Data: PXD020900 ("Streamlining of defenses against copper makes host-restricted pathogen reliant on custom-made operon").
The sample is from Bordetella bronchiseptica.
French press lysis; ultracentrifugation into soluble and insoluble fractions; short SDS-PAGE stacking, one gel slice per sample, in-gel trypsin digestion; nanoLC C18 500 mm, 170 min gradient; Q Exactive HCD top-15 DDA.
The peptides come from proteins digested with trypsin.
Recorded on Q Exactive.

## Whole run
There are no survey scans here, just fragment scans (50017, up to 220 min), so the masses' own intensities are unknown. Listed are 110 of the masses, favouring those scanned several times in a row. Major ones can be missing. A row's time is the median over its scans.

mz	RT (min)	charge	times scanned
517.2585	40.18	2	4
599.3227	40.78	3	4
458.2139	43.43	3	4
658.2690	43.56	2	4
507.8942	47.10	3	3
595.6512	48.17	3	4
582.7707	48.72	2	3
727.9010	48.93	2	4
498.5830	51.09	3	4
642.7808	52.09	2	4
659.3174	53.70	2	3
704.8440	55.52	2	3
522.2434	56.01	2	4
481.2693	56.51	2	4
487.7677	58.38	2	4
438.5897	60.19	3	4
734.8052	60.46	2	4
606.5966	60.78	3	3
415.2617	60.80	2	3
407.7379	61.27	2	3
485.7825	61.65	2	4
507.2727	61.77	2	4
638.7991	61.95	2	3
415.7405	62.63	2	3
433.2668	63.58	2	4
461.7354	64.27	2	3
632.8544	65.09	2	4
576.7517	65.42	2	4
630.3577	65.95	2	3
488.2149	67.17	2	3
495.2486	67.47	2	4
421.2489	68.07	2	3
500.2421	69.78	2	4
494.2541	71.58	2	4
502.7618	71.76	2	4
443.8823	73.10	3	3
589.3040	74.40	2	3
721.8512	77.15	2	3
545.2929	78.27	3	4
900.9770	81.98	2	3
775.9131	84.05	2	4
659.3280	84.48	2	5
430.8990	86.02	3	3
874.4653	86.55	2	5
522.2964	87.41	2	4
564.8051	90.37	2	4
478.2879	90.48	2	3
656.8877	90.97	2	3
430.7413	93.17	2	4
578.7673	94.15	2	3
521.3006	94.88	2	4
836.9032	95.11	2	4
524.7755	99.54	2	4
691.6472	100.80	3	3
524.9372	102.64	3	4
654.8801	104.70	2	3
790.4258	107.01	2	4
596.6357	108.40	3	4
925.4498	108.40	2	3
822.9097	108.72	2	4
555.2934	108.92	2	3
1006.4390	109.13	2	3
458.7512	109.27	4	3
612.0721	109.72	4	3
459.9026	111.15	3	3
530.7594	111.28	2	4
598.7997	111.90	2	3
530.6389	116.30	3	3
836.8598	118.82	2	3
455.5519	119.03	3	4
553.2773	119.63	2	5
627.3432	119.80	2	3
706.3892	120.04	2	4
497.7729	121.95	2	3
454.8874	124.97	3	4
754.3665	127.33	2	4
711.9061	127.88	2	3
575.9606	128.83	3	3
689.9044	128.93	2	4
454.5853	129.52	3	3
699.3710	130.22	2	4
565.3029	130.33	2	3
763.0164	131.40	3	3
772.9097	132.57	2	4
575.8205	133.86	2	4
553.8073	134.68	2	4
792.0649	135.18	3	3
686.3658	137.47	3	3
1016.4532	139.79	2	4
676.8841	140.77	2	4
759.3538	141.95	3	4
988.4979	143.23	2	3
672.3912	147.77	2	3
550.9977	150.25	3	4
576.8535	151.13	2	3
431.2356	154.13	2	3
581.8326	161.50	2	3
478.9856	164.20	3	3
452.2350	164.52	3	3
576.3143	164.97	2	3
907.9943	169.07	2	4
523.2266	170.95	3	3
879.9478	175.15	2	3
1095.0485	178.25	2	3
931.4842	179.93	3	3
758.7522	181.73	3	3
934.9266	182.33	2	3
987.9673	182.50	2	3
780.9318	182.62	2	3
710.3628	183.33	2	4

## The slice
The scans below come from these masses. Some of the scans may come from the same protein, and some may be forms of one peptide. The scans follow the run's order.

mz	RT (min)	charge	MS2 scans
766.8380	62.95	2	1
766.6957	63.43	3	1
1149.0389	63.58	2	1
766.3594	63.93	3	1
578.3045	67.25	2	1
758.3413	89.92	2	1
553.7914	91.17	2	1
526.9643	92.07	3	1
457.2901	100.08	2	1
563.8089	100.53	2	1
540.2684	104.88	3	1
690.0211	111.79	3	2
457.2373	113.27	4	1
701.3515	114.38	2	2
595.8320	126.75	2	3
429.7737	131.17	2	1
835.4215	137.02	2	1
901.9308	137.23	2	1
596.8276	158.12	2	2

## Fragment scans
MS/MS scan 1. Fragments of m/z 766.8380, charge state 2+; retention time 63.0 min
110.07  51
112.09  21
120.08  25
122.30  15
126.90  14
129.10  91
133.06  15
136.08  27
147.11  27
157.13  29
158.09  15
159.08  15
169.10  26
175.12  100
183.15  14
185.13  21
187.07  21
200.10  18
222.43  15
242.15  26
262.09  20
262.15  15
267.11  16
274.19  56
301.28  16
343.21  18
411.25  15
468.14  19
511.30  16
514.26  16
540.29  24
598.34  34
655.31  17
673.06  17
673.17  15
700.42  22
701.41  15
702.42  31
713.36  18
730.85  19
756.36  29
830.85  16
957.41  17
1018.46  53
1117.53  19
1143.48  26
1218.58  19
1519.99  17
Peptide: LAGM(ox)GEEDDSPAPAR selected as M+1 (prob. 99%)
Source protein: Bifunctional glutamine synthetase adenylyltransferase/adenylyl-removing enzyme (glnE, Q7WHH4)
Peaks accounted for: 175.12 (y1), 343.21 (y3), 511.30 (y5), 598.34 (y6), 713.36 (y7), 1143.48 (y11), 185.13 (b2), 242.15 (b3), 158.09 (y1-NH3), 157.13 (a2), 262.09 (internal-GM(ox)G), 112.09 (immonium R-NH3)

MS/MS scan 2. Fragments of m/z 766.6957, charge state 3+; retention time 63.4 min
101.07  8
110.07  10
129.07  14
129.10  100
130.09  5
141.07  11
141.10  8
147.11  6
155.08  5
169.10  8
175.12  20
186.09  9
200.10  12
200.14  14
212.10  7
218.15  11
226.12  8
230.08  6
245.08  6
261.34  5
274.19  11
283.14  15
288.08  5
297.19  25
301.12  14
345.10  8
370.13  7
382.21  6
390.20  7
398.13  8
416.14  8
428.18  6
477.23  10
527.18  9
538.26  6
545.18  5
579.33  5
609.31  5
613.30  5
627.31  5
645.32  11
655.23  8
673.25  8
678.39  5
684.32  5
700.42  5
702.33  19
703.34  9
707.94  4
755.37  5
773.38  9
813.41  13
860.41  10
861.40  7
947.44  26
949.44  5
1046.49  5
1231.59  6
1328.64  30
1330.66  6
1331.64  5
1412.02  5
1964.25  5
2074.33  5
Peptide: AGGDDEQPAKPGGAVSSAGPASGDKA selected as M+1 (prob. 99%)
Source protein: Exported protein (BB2088, A0A0H3LMH0)
Peaks accounted for: 218.15 (y2), 390.20 (y4), 477.23 (y5), 645.32 (y7), 702.33 (y8), 773.38 (y9), 860.41 (y10), 947.44 (y11), 1046.49 (y12), 1231.59 (y15), 1328.64 (y16), 129.07 (b2), 186.09 (b3), 301.12 (b4), 416.14 (b5), 545.18 (b6), 673.25 (b7), 200.14 (y2-H2O), 627.31 (y7-H2O), 684.32 (y8-H2O), 755.37 (y9-H2O), 398.13 (b5-H2O), 527.18 (b6-H2O), 655.23 (b7-H2O), 101.07 (a2), 212.10 (internal-PGG), 226.12 (internal-AGP), 230.08 (internal-GGD), 283.14 (internal-PGGA), 288.08 (internal-GDD), 297.19 (internal-PAK), 345.10 (internal-GGDD), 382.21 (internal-PGGAV), 428.18 (internal-PASGD)

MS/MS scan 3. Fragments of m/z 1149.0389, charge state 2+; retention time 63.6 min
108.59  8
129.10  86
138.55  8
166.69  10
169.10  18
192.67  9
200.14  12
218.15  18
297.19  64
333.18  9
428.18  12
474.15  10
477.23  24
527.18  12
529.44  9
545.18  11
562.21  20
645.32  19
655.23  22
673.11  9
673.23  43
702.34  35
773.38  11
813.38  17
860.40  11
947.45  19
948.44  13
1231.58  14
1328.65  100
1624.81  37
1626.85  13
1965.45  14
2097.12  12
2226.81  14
Peptide: AGGDDEQPAKPGGAVSSAGPASGDKA (prob. 90%)
Source protein: Exported protein (BB2088, A0A0H3LMH0)
Peaks accounted for: 218.15 (y2), 333.18 (y3), 477.23 (y5), 645.32 (y7), 702.34 (y8), 773.38 (y9), 860.40 (y10), 947.45 (y11), 1231.58 (y15), 1328.65 (y16), 1624.81 (y19), 545.18 (b6), 673.23 (b7), 200.14 (y2-H2O), 527.18 (b6-H2O), 655.23 (b7-H2O), 169.10 (internal-PA), 297.19 (internal-PAK), 428.18 (internal-PASGD)

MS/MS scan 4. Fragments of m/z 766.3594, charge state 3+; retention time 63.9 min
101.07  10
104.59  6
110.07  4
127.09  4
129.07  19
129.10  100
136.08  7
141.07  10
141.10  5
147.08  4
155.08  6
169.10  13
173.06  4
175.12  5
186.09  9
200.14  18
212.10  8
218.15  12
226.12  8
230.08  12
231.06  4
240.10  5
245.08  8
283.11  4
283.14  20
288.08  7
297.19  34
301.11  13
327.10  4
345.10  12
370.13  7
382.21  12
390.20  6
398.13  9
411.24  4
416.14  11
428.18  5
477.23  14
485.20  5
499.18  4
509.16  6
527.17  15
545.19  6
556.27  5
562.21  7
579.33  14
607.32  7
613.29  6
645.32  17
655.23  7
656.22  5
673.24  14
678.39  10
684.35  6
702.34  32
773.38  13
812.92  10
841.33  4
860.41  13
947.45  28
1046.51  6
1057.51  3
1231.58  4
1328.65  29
Same neutral mass as scan 3, in a different charge state and at about the same time. Recurring here: that scan's y5, y7, y8, y9, y10, y11, y15 and y16.
Peptide: AGGDDEQPAKPGGAVSSAGPASGDKA (prob. 99%)
Source protein: Exported protein (BB2088, A0A0H3LMH0)
Peaks accounted for: 218.15 (y2), 390.20 (y4), 477.23 (y5), 645.32 (y7), 702.34 (y8), 773.38 (y9), 860.41 (y10), 947.45 (y11), 1046.51 (y12), 1231.58 (y15), 1328.65 (y16), 812.92 (y19 2+), 129.07 (b2), 186.09 (b3), 301.11 (b4), 416.14 (b5), 545.19 (b6), 673.24 (b7), 841.33 (b9), 200.14 (y2-H2O), 283.11 (b4-H2O), 398.13 (b5-H2O), 527.17 (b6-H2O), 655.23 (b7-H2O), 656.22 (b7-NH3), 101.07 (a2), 127.09 (internal-PG-CO), 141.10 (internal-PA-CO), 155.08 (internal-PG), 169.10 (internal-PA), 173.06 (internal-GD), 212.10 (internal-PGG), 226.12 (internal-QP), 230.08 (internal-GGD), 231.06 (internal-DD), 245.08 (internal-DE), 283.14 (internal-PGGA), 288.08 (internal-GDD), 297.19 (internal-PAK), 345.10 (internal-GGDD), 382.21 (internal-PGGAV), 428.18 (internal-PASGD), 556.27 (internal-PASGDK)

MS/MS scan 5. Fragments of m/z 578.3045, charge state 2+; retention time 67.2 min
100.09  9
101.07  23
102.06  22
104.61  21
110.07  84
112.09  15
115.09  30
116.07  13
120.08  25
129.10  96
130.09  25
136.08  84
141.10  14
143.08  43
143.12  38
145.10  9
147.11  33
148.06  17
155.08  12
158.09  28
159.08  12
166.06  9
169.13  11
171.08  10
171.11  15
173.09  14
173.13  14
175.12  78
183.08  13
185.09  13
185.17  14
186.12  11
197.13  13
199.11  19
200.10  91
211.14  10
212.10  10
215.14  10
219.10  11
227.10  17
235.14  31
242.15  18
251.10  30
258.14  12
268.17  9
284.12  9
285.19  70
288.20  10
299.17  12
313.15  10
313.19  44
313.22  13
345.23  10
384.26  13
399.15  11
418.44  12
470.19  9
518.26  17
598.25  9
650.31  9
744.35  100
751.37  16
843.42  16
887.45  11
Peptide: AAGLVPEGDAQK (prob. 99%)
Source protein: Bifunctional glutamine synthetase adenylyltransferase/adenylyl-removing enzyme (glnE, Q7WHH4)
Peaks accounted for: 147.11 (y1), 518.26 (y5), 744.35 (y7), 843.42 (y8), 143.08 (b2), 200.10 (b3), 313.19 (b4), 129.10 (y1-H2O), 130.09 (y1-NH3), 258.14 (y2-NH3), 115.09 (a2), 285.19 (a4), 242.15 (internal-AGL), 284.12 (internal-PEG), 399.15 (internal-PEGD), 470.19 (internal-PEGDA), 598.25 (internal-PEGDAQ), 101.07 (immonium Q), 102.06 (immonium E)

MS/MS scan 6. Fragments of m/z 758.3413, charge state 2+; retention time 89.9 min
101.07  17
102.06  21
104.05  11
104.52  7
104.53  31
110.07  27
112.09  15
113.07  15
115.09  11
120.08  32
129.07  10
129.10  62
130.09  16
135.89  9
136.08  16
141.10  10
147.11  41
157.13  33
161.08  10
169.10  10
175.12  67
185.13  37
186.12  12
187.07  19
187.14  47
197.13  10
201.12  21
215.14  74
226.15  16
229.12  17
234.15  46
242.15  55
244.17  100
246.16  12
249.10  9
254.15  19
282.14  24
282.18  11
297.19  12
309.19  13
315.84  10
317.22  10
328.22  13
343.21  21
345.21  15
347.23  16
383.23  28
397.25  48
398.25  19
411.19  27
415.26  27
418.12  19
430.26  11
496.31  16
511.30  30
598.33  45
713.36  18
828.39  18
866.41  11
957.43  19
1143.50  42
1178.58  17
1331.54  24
Peptide: LAGMGEEDDSPAPAR (prob. 99%)
Source protein: Bifunctional glutamine synthetase adenylyltransferase/adenylyl-removing enzyme (glnE, Q7WHH4)
Peaks accounted for: 175.12 (y1), 246.16 (y2), 343.21 (y3), 511.30 (y5), 598.33 (y6), 713.36 (y7), 828.39 (y8), 957.43 (y9), 1143.50 (y11), 1331.54 (y13), 185.13 (b2), 242.15 (b3), 157.13 (a2), 102.06 (immonium E), 104.05 (immonium M), 112.09 (immonium R-NH3)

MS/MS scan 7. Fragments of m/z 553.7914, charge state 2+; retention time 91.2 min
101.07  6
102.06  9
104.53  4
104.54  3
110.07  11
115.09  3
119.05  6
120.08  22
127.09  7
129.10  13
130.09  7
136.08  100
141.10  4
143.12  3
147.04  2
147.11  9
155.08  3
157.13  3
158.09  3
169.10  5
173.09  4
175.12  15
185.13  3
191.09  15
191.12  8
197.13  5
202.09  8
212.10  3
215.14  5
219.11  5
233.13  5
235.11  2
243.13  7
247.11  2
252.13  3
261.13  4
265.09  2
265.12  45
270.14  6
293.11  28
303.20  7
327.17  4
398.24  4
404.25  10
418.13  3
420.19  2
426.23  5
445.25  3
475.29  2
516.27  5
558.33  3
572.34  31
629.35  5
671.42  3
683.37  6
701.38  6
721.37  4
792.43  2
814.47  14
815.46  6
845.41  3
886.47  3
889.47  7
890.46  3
Peptide: YEIEPATGVK (prob. 99%)
Source protein: FtsK/SpoIIIE family protein (L490_3698, A0ABR4RMH8)
Peaks accounted for: 147.11 (y1), 303.20 (y3), 404.25 (y4), 475.29 (y5), 572.34 (y6), 701.38 (y7), 814.47 (y8), 293.11 (b2), 129.10 (y1-H2O), 130.09 (y1-NH3), 683.37 (y7-H2O), 265.12 (a2), 141.10 (internal-PA-CO), 155.08 (internal-AT-H2O), 169.10 (internal-PA), 173.09 (internal-AT), 215.14 (internal-EI-CO), 243.13 (internal-EI), 252.13 (internal-PAT-H2O), 270.14 (internal-PAT), 327.17 (internal-PATG), 426.23 (internal-PATGV), 102.06 (immonium E), 136.08 (immonium Y)

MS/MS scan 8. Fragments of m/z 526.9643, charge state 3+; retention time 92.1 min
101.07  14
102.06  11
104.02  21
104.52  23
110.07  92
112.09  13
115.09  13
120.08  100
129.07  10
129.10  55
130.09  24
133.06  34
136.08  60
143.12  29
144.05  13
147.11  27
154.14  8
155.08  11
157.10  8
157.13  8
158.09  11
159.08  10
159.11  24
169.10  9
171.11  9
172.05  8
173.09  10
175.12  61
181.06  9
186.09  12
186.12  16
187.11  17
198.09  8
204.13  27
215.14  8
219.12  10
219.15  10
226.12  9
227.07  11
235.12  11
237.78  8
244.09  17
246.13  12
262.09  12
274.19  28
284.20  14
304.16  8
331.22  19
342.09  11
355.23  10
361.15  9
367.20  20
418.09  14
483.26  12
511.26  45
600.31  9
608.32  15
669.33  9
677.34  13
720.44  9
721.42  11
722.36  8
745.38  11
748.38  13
Peptide: RPGAEPHLAVIAYGK (prob. 99%)
Source protein: Bifunctional glutamine synthetase adenylyltransferase/adenylyl-removing enzyme (glnE, Q7WHH4)
Peaks accounted for: 147.11 (y1), 204.13 (y2), 367.20 (y3), 721.42 (y7), 511.26 (b5), 608.32 (b6), 745.38 (b7), 129.10 (y1-H2O), 130.09 (y1-NH3), 186.12 (y2-H2O), 187.11 (y2-NH3), 226.12 (internal-PGA), 284.20 (internal-LAV), 355.23 (internal-AVIA), 102.06 (immonium E), 110.07 (immonium H), 112.09 (immonium R-NH3), 136.08 (immonium Y)

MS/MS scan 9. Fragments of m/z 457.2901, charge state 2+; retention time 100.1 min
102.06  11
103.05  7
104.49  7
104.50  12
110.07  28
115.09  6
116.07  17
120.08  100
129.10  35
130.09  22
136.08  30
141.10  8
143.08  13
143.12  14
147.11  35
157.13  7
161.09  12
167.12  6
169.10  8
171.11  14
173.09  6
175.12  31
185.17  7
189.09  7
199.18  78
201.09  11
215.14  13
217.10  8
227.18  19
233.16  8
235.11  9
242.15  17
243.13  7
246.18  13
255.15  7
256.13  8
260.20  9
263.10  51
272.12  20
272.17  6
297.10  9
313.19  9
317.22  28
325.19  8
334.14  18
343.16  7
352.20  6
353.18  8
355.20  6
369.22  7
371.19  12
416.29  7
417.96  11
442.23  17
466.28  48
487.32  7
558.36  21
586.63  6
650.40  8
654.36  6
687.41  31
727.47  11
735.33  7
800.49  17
Peptide: ILEAAVAVK (prob. 99%)
Source protein: Exported protein (BB2088, A0A0H3LMH0)
Peaks accounted for: 147.11 (y1), 246.18 (y2), 317.22 (y3), 416.29 (y4), 487.32 (y5), 558.36 (y6), 687.41 (y7), 800.49 (y8), 227.18 (b2), 129.10 (y1-H2O), 130.09 (y1-NH3), 199.18 (a2), 242.15 (internal-AAV), 272.12 (internal-EAA), 313.19 (internal-AAVA), 371.19 (internal-EAAV), 102.06 (immonium E)

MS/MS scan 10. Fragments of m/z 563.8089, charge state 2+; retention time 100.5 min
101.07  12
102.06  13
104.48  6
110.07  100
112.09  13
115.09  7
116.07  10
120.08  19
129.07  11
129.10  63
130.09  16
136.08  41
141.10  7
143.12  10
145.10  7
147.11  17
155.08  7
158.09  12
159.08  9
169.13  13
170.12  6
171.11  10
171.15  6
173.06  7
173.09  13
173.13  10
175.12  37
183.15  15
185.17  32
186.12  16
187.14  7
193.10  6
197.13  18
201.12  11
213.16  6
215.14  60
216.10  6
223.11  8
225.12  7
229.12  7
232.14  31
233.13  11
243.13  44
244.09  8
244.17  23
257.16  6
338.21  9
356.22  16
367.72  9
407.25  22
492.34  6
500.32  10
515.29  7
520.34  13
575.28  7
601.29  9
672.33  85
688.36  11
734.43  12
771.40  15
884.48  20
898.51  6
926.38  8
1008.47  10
Peptide: EILVPAREEA (prob. 90%)
Source protein: FtsK/SpoIIIE family protein (L490_3698, A0ABR4RMH8)
Peaks accounted for: 575.28 (y5), 672.33 (y6), 771.40 (y7), 884.48 (y8), 243.13 (b2), 356.22 (b3), 225.12 (b2-H2O), 338.21 (b3-H2O), 102.06 (a1), 215.14 (a2), 112.09 (immonium R-NH3)

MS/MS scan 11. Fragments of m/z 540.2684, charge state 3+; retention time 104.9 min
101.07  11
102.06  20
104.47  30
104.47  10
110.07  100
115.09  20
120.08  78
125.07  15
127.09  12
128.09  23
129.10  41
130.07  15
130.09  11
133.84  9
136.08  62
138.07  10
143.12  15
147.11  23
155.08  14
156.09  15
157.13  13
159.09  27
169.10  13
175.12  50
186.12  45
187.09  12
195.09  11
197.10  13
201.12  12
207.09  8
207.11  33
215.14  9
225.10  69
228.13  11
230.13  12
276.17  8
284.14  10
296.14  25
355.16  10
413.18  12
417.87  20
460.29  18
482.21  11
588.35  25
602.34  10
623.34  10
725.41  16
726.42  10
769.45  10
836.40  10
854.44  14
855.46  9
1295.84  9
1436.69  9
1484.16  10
Peptide: SHAWPWEHQALTR (prob. 99%)
Source protein: Bifunctional glutamine synthetase adenylyltransferase/adenylyl-removing enzyme (glnE, Q7WHH4)
Peaks accounted for: 175.12 (y1), 276.17 (y2), 460.29 (y4), 588.35 (y5), 725.41 (y6), 225.10 (b2), 296.14 (b3), 482.21 (b4), 186.12 (y3-H2O 2+), 207.09 (b2-H2O), 197.10 (a2), 413.18 (internal-PWE), 101.07 (immonium Q), 102.06 (immonium E), 110.07 (immonium H), 159.09 (immonium W)

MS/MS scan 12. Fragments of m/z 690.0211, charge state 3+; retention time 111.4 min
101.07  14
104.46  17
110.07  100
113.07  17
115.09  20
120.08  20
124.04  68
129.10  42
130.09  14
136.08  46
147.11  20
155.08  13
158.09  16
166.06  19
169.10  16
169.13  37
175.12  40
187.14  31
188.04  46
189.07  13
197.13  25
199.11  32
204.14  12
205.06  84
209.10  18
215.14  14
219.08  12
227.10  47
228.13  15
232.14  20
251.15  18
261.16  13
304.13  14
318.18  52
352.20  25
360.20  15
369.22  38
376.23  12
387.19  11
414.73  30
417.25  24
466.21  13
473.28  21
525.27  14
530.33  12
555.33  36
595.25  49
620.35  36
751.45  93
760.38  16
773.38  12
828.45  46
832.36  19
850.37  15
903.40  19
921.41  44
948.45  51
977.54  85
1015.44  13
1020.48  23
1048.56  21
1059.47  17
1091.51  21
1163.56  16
Peptide: AAGEHEPASAVAPEPVSVPPR (prob. 99%)
Source protein: Exported protein (BB2088, A0A0H3LMH0)
Peaks accounted for: 175.12 (y1), 369.22 (y3), 555.33 (y5), 751.45 (y7), 376.23 (y7 2+), 977.54 (y9), 466.21 (b5), 595.25 (b6), 850.37 (b9), 921.41 (b10), 1020.48 (b11), 1091.51 (b12), 158.09 (y1-NH3), 352.20 (y3-NH3), 832.36 (b9-H2O), 903.40 (b10-H2O), 115.09 (a2), 110.07 (immonium H)
Likely also present: LTDGYHAFLQGR/2 at m/z 689.35, with 215.14 (b2), 232.14 (y2), 360.20 (y3), 387.19 (b4), 473.28 (y4), 620.35 (y5), 828.45 (y7), 1163.56 (y10)

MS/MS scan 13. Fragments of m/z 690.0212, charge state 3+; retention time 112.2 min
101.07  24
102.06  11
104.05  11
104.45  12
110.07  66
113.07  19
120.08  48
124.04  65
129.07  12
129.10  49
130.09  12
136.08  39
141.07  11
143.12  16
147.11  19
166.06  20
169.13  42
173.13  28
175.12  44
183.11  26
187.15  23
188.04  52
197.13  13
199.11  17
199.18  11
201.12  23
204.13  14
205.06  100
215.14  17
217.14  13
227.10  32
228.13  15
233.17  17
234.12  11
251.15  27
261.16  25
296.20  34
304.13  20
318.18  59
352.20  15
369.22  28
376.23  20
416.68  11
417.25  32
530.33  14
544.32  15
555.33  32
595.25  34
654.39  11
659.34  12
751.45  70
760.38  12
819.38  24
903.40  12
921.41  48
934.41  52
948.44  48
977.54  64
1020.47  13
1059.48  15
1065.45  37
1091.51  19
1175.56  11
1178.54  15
The same precursor as scan 12. The peaks in common include that scan's b11, b12, y1, y3, y5, y7, y7 2+ and y9.
Peptide: AAGEHEPASAVAPEPVSVPPR (prob. 90%)
Source protein: Exported protein (BB2088, A0A0H3LMH0)
Peaks accounted for: 175.12 (y1), 369.22 (y3), 555.33 (y5), 654.39 (y6), 751.45 (y7), 376.23 (y7 2+), 977.54 (y9), 595.25 (b6), 921.41 (b10), 1020.47 (b11), 1091.51 (b12), 352.20 (y3-NH3), 416.68 (b9-H2O 2+), 903.40 (b10-H2O), 102.06 (immonium E), 110.07 (immonium H)
Likely also present: GM(ox)VQGMDDIVGGGK/2 at m/z 690.32, with 147.11 (y1), 204.13 (y2), 205.06 (b2), 304.13 (b3), 318.18 (y4), 417.25 (y5), 530.33 (y6), 760.38 (y8), 948.44 (y10)

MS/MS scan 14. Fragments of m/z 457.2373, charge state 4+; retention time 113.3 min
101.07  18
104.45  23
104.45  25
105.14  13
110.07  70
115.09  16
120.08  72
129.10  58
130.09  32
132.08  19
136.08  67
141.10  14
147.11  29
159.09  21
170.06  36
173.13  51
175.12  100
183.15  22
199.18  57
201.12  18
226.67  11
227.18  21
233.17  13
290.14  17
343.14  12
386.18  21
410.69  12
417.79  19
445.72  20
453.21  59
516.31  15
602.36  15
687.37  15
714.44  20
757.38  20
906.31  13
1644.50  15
Peptide: RNDPQAHALLGSLYDR (prob. 90%)
Source protein: Exported protein (BB2088, A0A0H3LMH0)
Peaks accounted for: 175.12 (y1), 290.14 (y2), 453.21 (y3), 386.18 (b3), 445.72 (b8 2+), 687.37 (b13 2+), 101.07 (immonium Q), 110.07 (immonium H), 136.08 (immonium Y)

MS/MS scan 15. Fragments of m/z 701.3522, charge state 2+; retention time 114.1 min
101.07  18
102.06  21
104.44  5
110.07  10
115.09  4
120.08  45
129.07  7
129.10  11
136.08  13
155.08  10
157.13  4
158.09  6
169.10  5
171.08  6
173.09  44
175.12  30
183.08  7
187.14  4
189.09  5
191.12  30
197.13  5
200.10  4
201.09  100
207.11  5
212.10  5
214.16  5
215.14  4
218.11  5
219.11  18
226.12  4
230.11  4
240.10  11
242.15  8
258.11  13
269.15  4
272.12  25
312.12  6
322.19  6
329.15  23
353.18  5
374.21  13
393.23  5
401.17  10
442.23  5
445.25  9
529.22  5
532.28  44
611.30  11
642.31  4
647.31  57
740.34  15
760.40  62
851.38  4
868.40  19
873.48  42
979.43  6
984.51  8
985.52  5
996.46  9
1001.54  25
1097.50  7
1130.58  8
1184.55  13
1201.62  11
Peptide: AEAEQLIDSAGAAR (prob. 99%)
Source protein: Exported protein (BB2088, A0A0H3LMH0)
Peaks accounted for: 175.12 (y1), 374.21 (y4), 445.25 (y5), 532.28 (y6), 647.31 (y7), 760.40 (y8), 873.48 (y9), 1001.54 (y10), 1130.58 (y11), 1201.62 (y12), 201.09 (b2), 272.12 (b3), 401.17 (b4), 529.22 (b5), 642.31 (b6), 158.09 (y1-NH3), 984.51 (y10-NH3), 183.08 (b2-H2O), 173.09 (a2), 129.07 (internal-AG), 200.10 (internal-AGA), 214.16 (internal-QL-CO), 230.11 (internal-EQ-CO), 240.10 (internal-EQ-H2O), 242.15 (internal-QL), 258.11 (internal-EQ), 329.15 (internal-AEQ), 442.23 (internal-AEQL), 101.07 (immonium Q), 102.06 (immonium E)
Likely also present: AFSTQQESMAFR/2 at m/z 701.83, with 219.11 (b2), 322.19 (y2), 393.23 (y3), 611.30 (y5), 740.34 (y6), 868.40 (y7), 996.46 (y8), 1097.50 (y9)

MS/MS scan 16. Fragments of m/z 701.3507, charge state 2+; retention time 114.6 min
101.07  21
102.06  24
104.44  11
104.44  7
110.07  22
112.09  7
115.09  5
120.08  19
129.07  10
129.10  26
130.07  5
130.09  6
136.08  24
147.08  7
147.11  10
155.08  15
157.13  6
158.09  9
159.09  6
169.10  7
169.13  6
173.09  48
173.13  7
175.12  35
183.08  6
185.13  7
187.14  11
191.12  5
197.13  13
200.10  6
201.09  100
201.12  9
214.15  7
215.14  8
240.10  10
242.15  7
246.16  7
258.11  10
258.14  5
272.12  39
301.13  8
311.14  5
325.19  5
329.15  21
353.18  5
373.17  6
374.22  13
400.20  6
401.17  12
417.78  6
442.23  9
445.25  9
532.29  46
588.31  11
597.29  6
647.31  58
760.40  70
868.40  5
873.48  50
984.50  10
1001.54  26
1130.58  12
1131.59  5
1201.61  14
Same precursor as scan 15. Shared peaks include that scan's y5, y6, y7, y8, y9, y10, y11 and y12.
Peptide: AEAEQLIDSAGAAR (prob. 99%)
Source protein: Exported protein (BB2088, A0A0H3LMH0)
Peaks accounted for: 175.12 (y1), 246.16 (y2), 374.22 (y4), 445.25 (y5), 532.29 (y6), 647.31 (y7), 760.40 (y8), 873.48 (y9), 1001.54 (y10), 1130.58 (y11), 1201.61 (y12), 201.09 (b2), 272.12 (b3), 401.17 (b4), 158.09 (y1-NH3), 183.08 (b2-H2O), 173.09 (a2), 373.17 (a4), 129.07 (internal-AG), 200.10 (internal-AGA), 214.15 (internal-QL-CO), 240.10 (internal-EQ-H2O), 242.15 (internal-QL), 258.11 (internal-EQ), 311.14 (internal-AEQ-H2O), 329.15 (internal-AEQ), 442.23 (internal-AEQL), 101.07 (immonium Q), 102.06 (immonium E), 112.09 (immonium R-NH3)

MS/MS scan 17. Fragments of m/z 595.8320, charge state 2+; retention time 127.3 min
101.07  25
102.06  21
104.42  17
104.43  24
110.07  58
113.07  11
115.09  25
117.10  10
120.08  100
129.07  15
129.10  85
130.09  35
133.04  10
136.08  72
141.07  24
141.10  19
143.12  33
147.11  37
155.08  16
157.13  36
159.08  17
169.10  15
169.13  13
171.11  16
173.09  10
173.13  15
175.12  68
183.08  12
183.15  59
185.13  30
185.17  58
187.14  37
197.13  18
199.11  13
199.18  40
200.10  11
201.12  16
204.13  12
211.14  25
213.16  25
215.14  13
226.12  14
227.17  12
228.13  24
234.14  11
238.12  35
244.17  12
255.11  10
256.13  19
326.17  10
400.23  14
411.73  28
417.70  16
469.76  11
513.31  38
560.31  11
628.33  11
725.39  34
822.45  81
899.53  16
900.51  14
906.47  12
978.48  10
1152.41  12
Peptide: GTPLPPDLPAGR (prob. 99%)
Source protein: 4-hydroxythreonine-4-phosphate dehydrogenase PdxA (pdxA_1, A0ABR4RDN5)
Peaks accounted for: 175.12 (y1), 400.23 (y4), 513.31 (y5), 628.33 (y6), 725.39 (y7), 822.45 (y8), 411.73 (y8 2+), 159.08 (b2), 256.13 (b3), 141.07 (b2-H2O), 238.12 (b3-H2O), 228.13 (a3), 226.12 (internal-PAG), 326.17 (internal-PDL)

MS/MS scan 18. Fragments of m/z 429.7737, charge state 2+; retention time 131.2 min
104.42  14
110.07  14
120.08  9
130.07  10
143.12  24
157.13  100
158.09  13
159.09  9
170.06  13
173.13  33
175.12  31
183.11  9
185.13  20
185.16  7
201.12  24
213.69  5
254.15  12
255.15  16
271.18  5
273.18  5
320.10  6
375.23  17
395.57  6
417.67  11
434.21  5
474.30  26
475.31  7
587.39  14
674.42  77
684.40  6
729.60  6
Peptide: ALSLVSIR (prob. 99%)
Source protein: FtsK/SpoIIIE family protein (L490_3698, A0ABR4RMH8)
Peaks accounted for: 175.12 (y1), 375.23 (y3), 474.30 (y4), 587.39 (y5), 674.42 (y6), 185.13 (b2), 158.09 (y1-NH3), 271.18 (y2-NH3), 254.15 (b3-H2O), 157.13 (a2), 173.13 (internal-LS-CO), 183.11 (internal-LS-H2O), 201.12 (internal-LS)

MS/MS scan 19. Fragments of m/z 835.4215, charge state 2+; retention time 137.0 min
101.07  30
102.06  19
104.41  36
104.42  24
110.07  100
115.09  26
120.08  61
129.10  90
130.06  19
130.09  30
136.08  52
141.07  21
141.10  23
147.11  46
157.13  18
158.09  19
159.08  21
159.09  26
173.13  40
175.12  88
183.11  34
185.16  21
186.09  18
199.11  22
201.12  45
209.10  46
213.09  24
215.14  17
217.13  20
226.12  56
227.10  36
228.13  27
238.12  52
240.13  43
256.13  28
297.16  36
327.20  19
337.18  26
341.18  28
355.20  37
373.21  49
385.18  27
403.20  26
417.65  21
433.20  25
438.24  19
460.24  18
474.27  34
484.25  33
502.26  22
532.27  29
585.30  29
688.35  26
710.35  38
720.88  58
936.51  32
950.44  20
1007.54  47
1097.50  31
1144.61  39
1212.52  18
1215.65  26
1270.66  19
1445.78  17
Peptide: NDPQAHALLGSLYDR (prob. 95%)
Source protein: Exported protein (BB2088, A0A0H3LMH0)
Peaks accounted for: 175.12 (y1), 710.35 (y6), 936.51 (y8), 1007.54 (y9), 1144.61 (y10), 1215.65 (y11), 720.88 (y13 2+), 158.09 (y1-NH3), 460.24 (y8-NH3 2+), 297.16 (internal-PQA), 101.07 (immonium Q), 110.07 (immonium H), 136.08 (immonium Y)

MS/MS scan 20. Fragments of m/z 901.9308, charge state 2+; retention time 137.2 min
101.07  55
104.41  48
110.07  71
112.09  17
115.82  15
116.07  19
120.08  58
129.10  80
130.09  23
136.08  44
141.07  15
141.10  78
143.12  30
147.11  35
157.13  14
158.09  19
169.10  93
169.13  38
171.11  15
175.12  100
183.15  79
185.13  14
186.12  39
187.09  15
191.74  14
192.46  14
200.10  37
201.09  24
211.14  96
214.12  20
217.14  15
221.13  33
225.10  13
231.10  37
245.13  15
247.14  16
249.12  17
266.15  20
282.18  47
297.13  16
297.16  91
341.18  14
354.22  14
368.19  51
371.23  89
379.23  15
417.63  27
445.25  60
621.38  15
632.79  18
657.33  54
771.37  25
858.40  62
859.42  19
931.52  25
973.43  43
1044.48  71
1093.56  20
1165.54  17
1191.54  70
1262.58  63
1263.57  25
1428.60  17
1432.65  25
Peptide: LMPAQAFADSNPDAQAR (prob. 99%)
Source protein: Bifunctional glutamine synthetase adenylyltransferase/adenylyl-removing enzyme (glnE, Q7WHH4)
Peaks accounted for: 175.12 (y1), 445.25 (y4), 657.33 (y6), 771.37 (y7), 858.40 (y8), 973.43 (y9), 1044.48 (y10), 1191.54 (y11), 1262.58 (y12), 245.13 (b2), 158.09 (y1-NH3), 217.14 (a2), 297.16 (internal-PAQ), 368.19 (internal-PAQA), 101.07 (immonium Q), 112.09 (immonium R-NH3), 120.08 (immonium F)

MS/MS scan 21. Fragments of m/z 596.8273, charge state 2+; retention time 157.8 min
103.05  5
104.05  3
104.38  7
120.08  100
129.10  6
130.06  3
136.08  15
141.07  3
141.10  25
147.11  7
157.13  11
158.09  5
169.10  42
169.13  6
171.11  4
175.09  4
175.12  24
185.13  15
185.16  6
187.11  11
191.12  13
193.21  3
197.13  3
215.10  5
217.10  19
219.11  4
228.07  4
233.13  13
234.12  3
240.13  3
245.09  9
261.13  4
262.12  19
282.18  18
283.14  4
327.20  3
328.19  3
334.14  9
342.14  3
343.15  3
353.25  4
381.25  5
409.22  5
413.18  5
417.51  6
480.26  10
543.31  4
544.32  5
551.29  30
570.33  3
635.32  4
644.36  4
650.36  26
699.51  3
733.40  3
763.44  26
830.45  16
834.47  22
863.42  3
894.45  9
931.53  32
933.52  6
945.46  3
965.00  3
Peptide: FNPALVAAYAR (prob. 99%)
Source protein: Exported protein (BB2088, A0A0H3LMH0)
Peaks accounted for: 175.12 (y1), 409.22 (y3), 480.26 (y4), 551.29 (y5), 650.36 (y6), 763.44 (y7), 834.47 (y8), 931.53 (y9), 262.12 (b2), 158.09 (y1-NH3), 245.09 (b2-NH3), 342.14 (b3-NH3), 413.18 (b4-NH3), 234.12 (a2), 141.10 (internal-PA-CO), 157.13 (internal-AL-CO), 169.10 (internal-PA), 171.11 (internal-VA), 185.13 (internal-AL), 282.18 (internal-PAL), 283.14 (internal-NPA), 381.25 (internal-PALV), 120.08 (immonium F), 136.08 (immonium Y)

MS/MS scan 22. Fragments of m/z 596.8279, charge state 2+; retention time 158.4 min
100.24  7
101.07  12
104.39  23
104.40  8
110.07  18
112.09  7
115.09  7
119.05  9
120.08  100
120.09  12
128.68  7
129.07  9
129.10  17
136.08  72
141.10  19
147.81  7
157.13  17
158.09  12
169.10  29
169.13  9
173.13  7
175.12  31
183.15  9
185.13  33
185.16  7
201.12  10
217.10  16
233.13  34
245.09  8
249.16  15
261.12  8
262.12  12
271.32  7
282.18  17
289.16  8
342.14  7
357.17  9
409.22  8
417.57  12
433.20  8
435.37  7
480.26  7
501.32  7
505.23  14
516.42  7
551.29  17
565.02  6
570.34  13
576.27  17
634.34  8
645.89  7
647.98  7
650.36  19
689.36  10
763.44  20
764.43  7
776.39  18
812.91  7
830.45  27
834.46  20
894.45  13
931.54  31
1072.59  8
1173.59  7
The same precursor as scan 21. Recurring here: that scan's b2, y1, y3, y4, y5, y6, y7 and y9.
Peptide: FNPALVAAYAR (prob. 99%)
Source protein: Exported protein (BB2088, A0A0H3LMH0)
Peaks accounted for: 175.12 (y1), 409.22 (y3), 480.26 (y4), 551.29 (y5), 650.36 (y6), 763.44 (y7), 931.54 (y9), 262.12 (b2), 158.09 (y1-NH3), 245.09 (b2-NH3), 342.14 (b3-NH3), 282.18 (internal-PAL), 112.09 (immonium R-NH3), 120.08 (immonium F), 136.08 (immonium Y)

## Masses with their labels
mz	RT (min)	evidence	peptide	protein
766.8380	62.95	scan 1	LAGM(ox)GEEDDSPAPAR selected as M+1	glnE
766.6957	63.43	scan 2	AGGDDEQPAKPGGAVSSAGPASGDKA selected as M+1	Exported protein (A0A0H3LMH0)
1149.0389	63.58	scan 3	AGGDDEQPAKPGGAVSSAGPASGDKA	Exported protein (A0A0H3LMH0)
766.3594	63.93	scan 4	AGGDDEQPAKPGGAVSSAGPASGDKA	Exported protein (A0A0H3LMH0)
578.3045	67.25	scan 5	AAGLVPEGDAQK	glnE
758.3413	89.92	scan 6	LAGMGEEDDSPAPAR	glnE
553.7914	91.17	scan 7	YEIEPATGVK	FtsK/SpoIIIE family protein (A0ABR4RMH8)
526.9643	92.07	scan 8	RPGAEPHLAVIAYGK	glnE
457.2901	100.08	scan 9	ILEAAVAVK	Exported protein (A0A0H3LMH0)
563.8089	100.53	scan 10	EILVPAREEA	FtsK/SpoIIIE family protein (A0ABR4RMH8)
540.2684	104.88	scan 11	SHAWPWEHQALTR	glnE
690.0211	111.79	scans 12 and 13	AAGEHEPASAVAPEPVSVPPR	Exported protein (A0A0H3LMH0)
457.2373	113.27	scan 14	RNDPQAHALLGSLYDR	Exported protein (A0A0H3LMH0)
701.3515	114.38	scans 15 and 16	AEAEQLIDSAGAAR	Exported protein (A0A0H3LMH0)
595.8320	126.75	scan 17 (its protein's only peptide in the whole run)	GTPLPPDLPAGR	4-hydroxythreonine-4-phosphate dehydrogenase PdxA (A0ABR4RDN5) (rests on one peptide)
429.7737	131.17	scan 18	ALSLVSIR	FtsK/SpoIIIE family protein (A0ABR4RMH8)
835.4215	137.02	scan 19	NDPQAHALLGSLYDR	Exported protein (A0A0H3LMH0)
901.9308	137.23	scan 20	LMPAQAFADSNPDAQAR	glnE
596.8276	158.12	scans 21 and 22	FNPALVAAYAR	Exported protein (A0A0H3LMH0)

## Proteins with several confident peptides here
- Scans 1, 5, 6, 8, 11 and 20: 5 peptides of Bifunctional glutamine synthetase adenylyltransferase/adenylyl-removing enzyme (glnE, Q7WHH4). These scans cover residues 242-258, 350-361, 429-443, 672-686 and 764-776 of its 941 residues.
- Scans 2, 3, 4, 9, 12, 13, 14, 15, 16, 19, 21 and 22: 7 peptides of Exported protein (BB2088, A0A0H3LMH0). These scans cover residues 228-241, 288-307, 361-376, 458-478 and 506-531 of its 531 residues.
- Scans 7, 10 and 18: 3 peptides of FtsK/SpoIIIE family protein (L490_3698, A0ABR4RMH8). These scans cover residues 352-361, 375-382 and 780-789 of its 789 residues.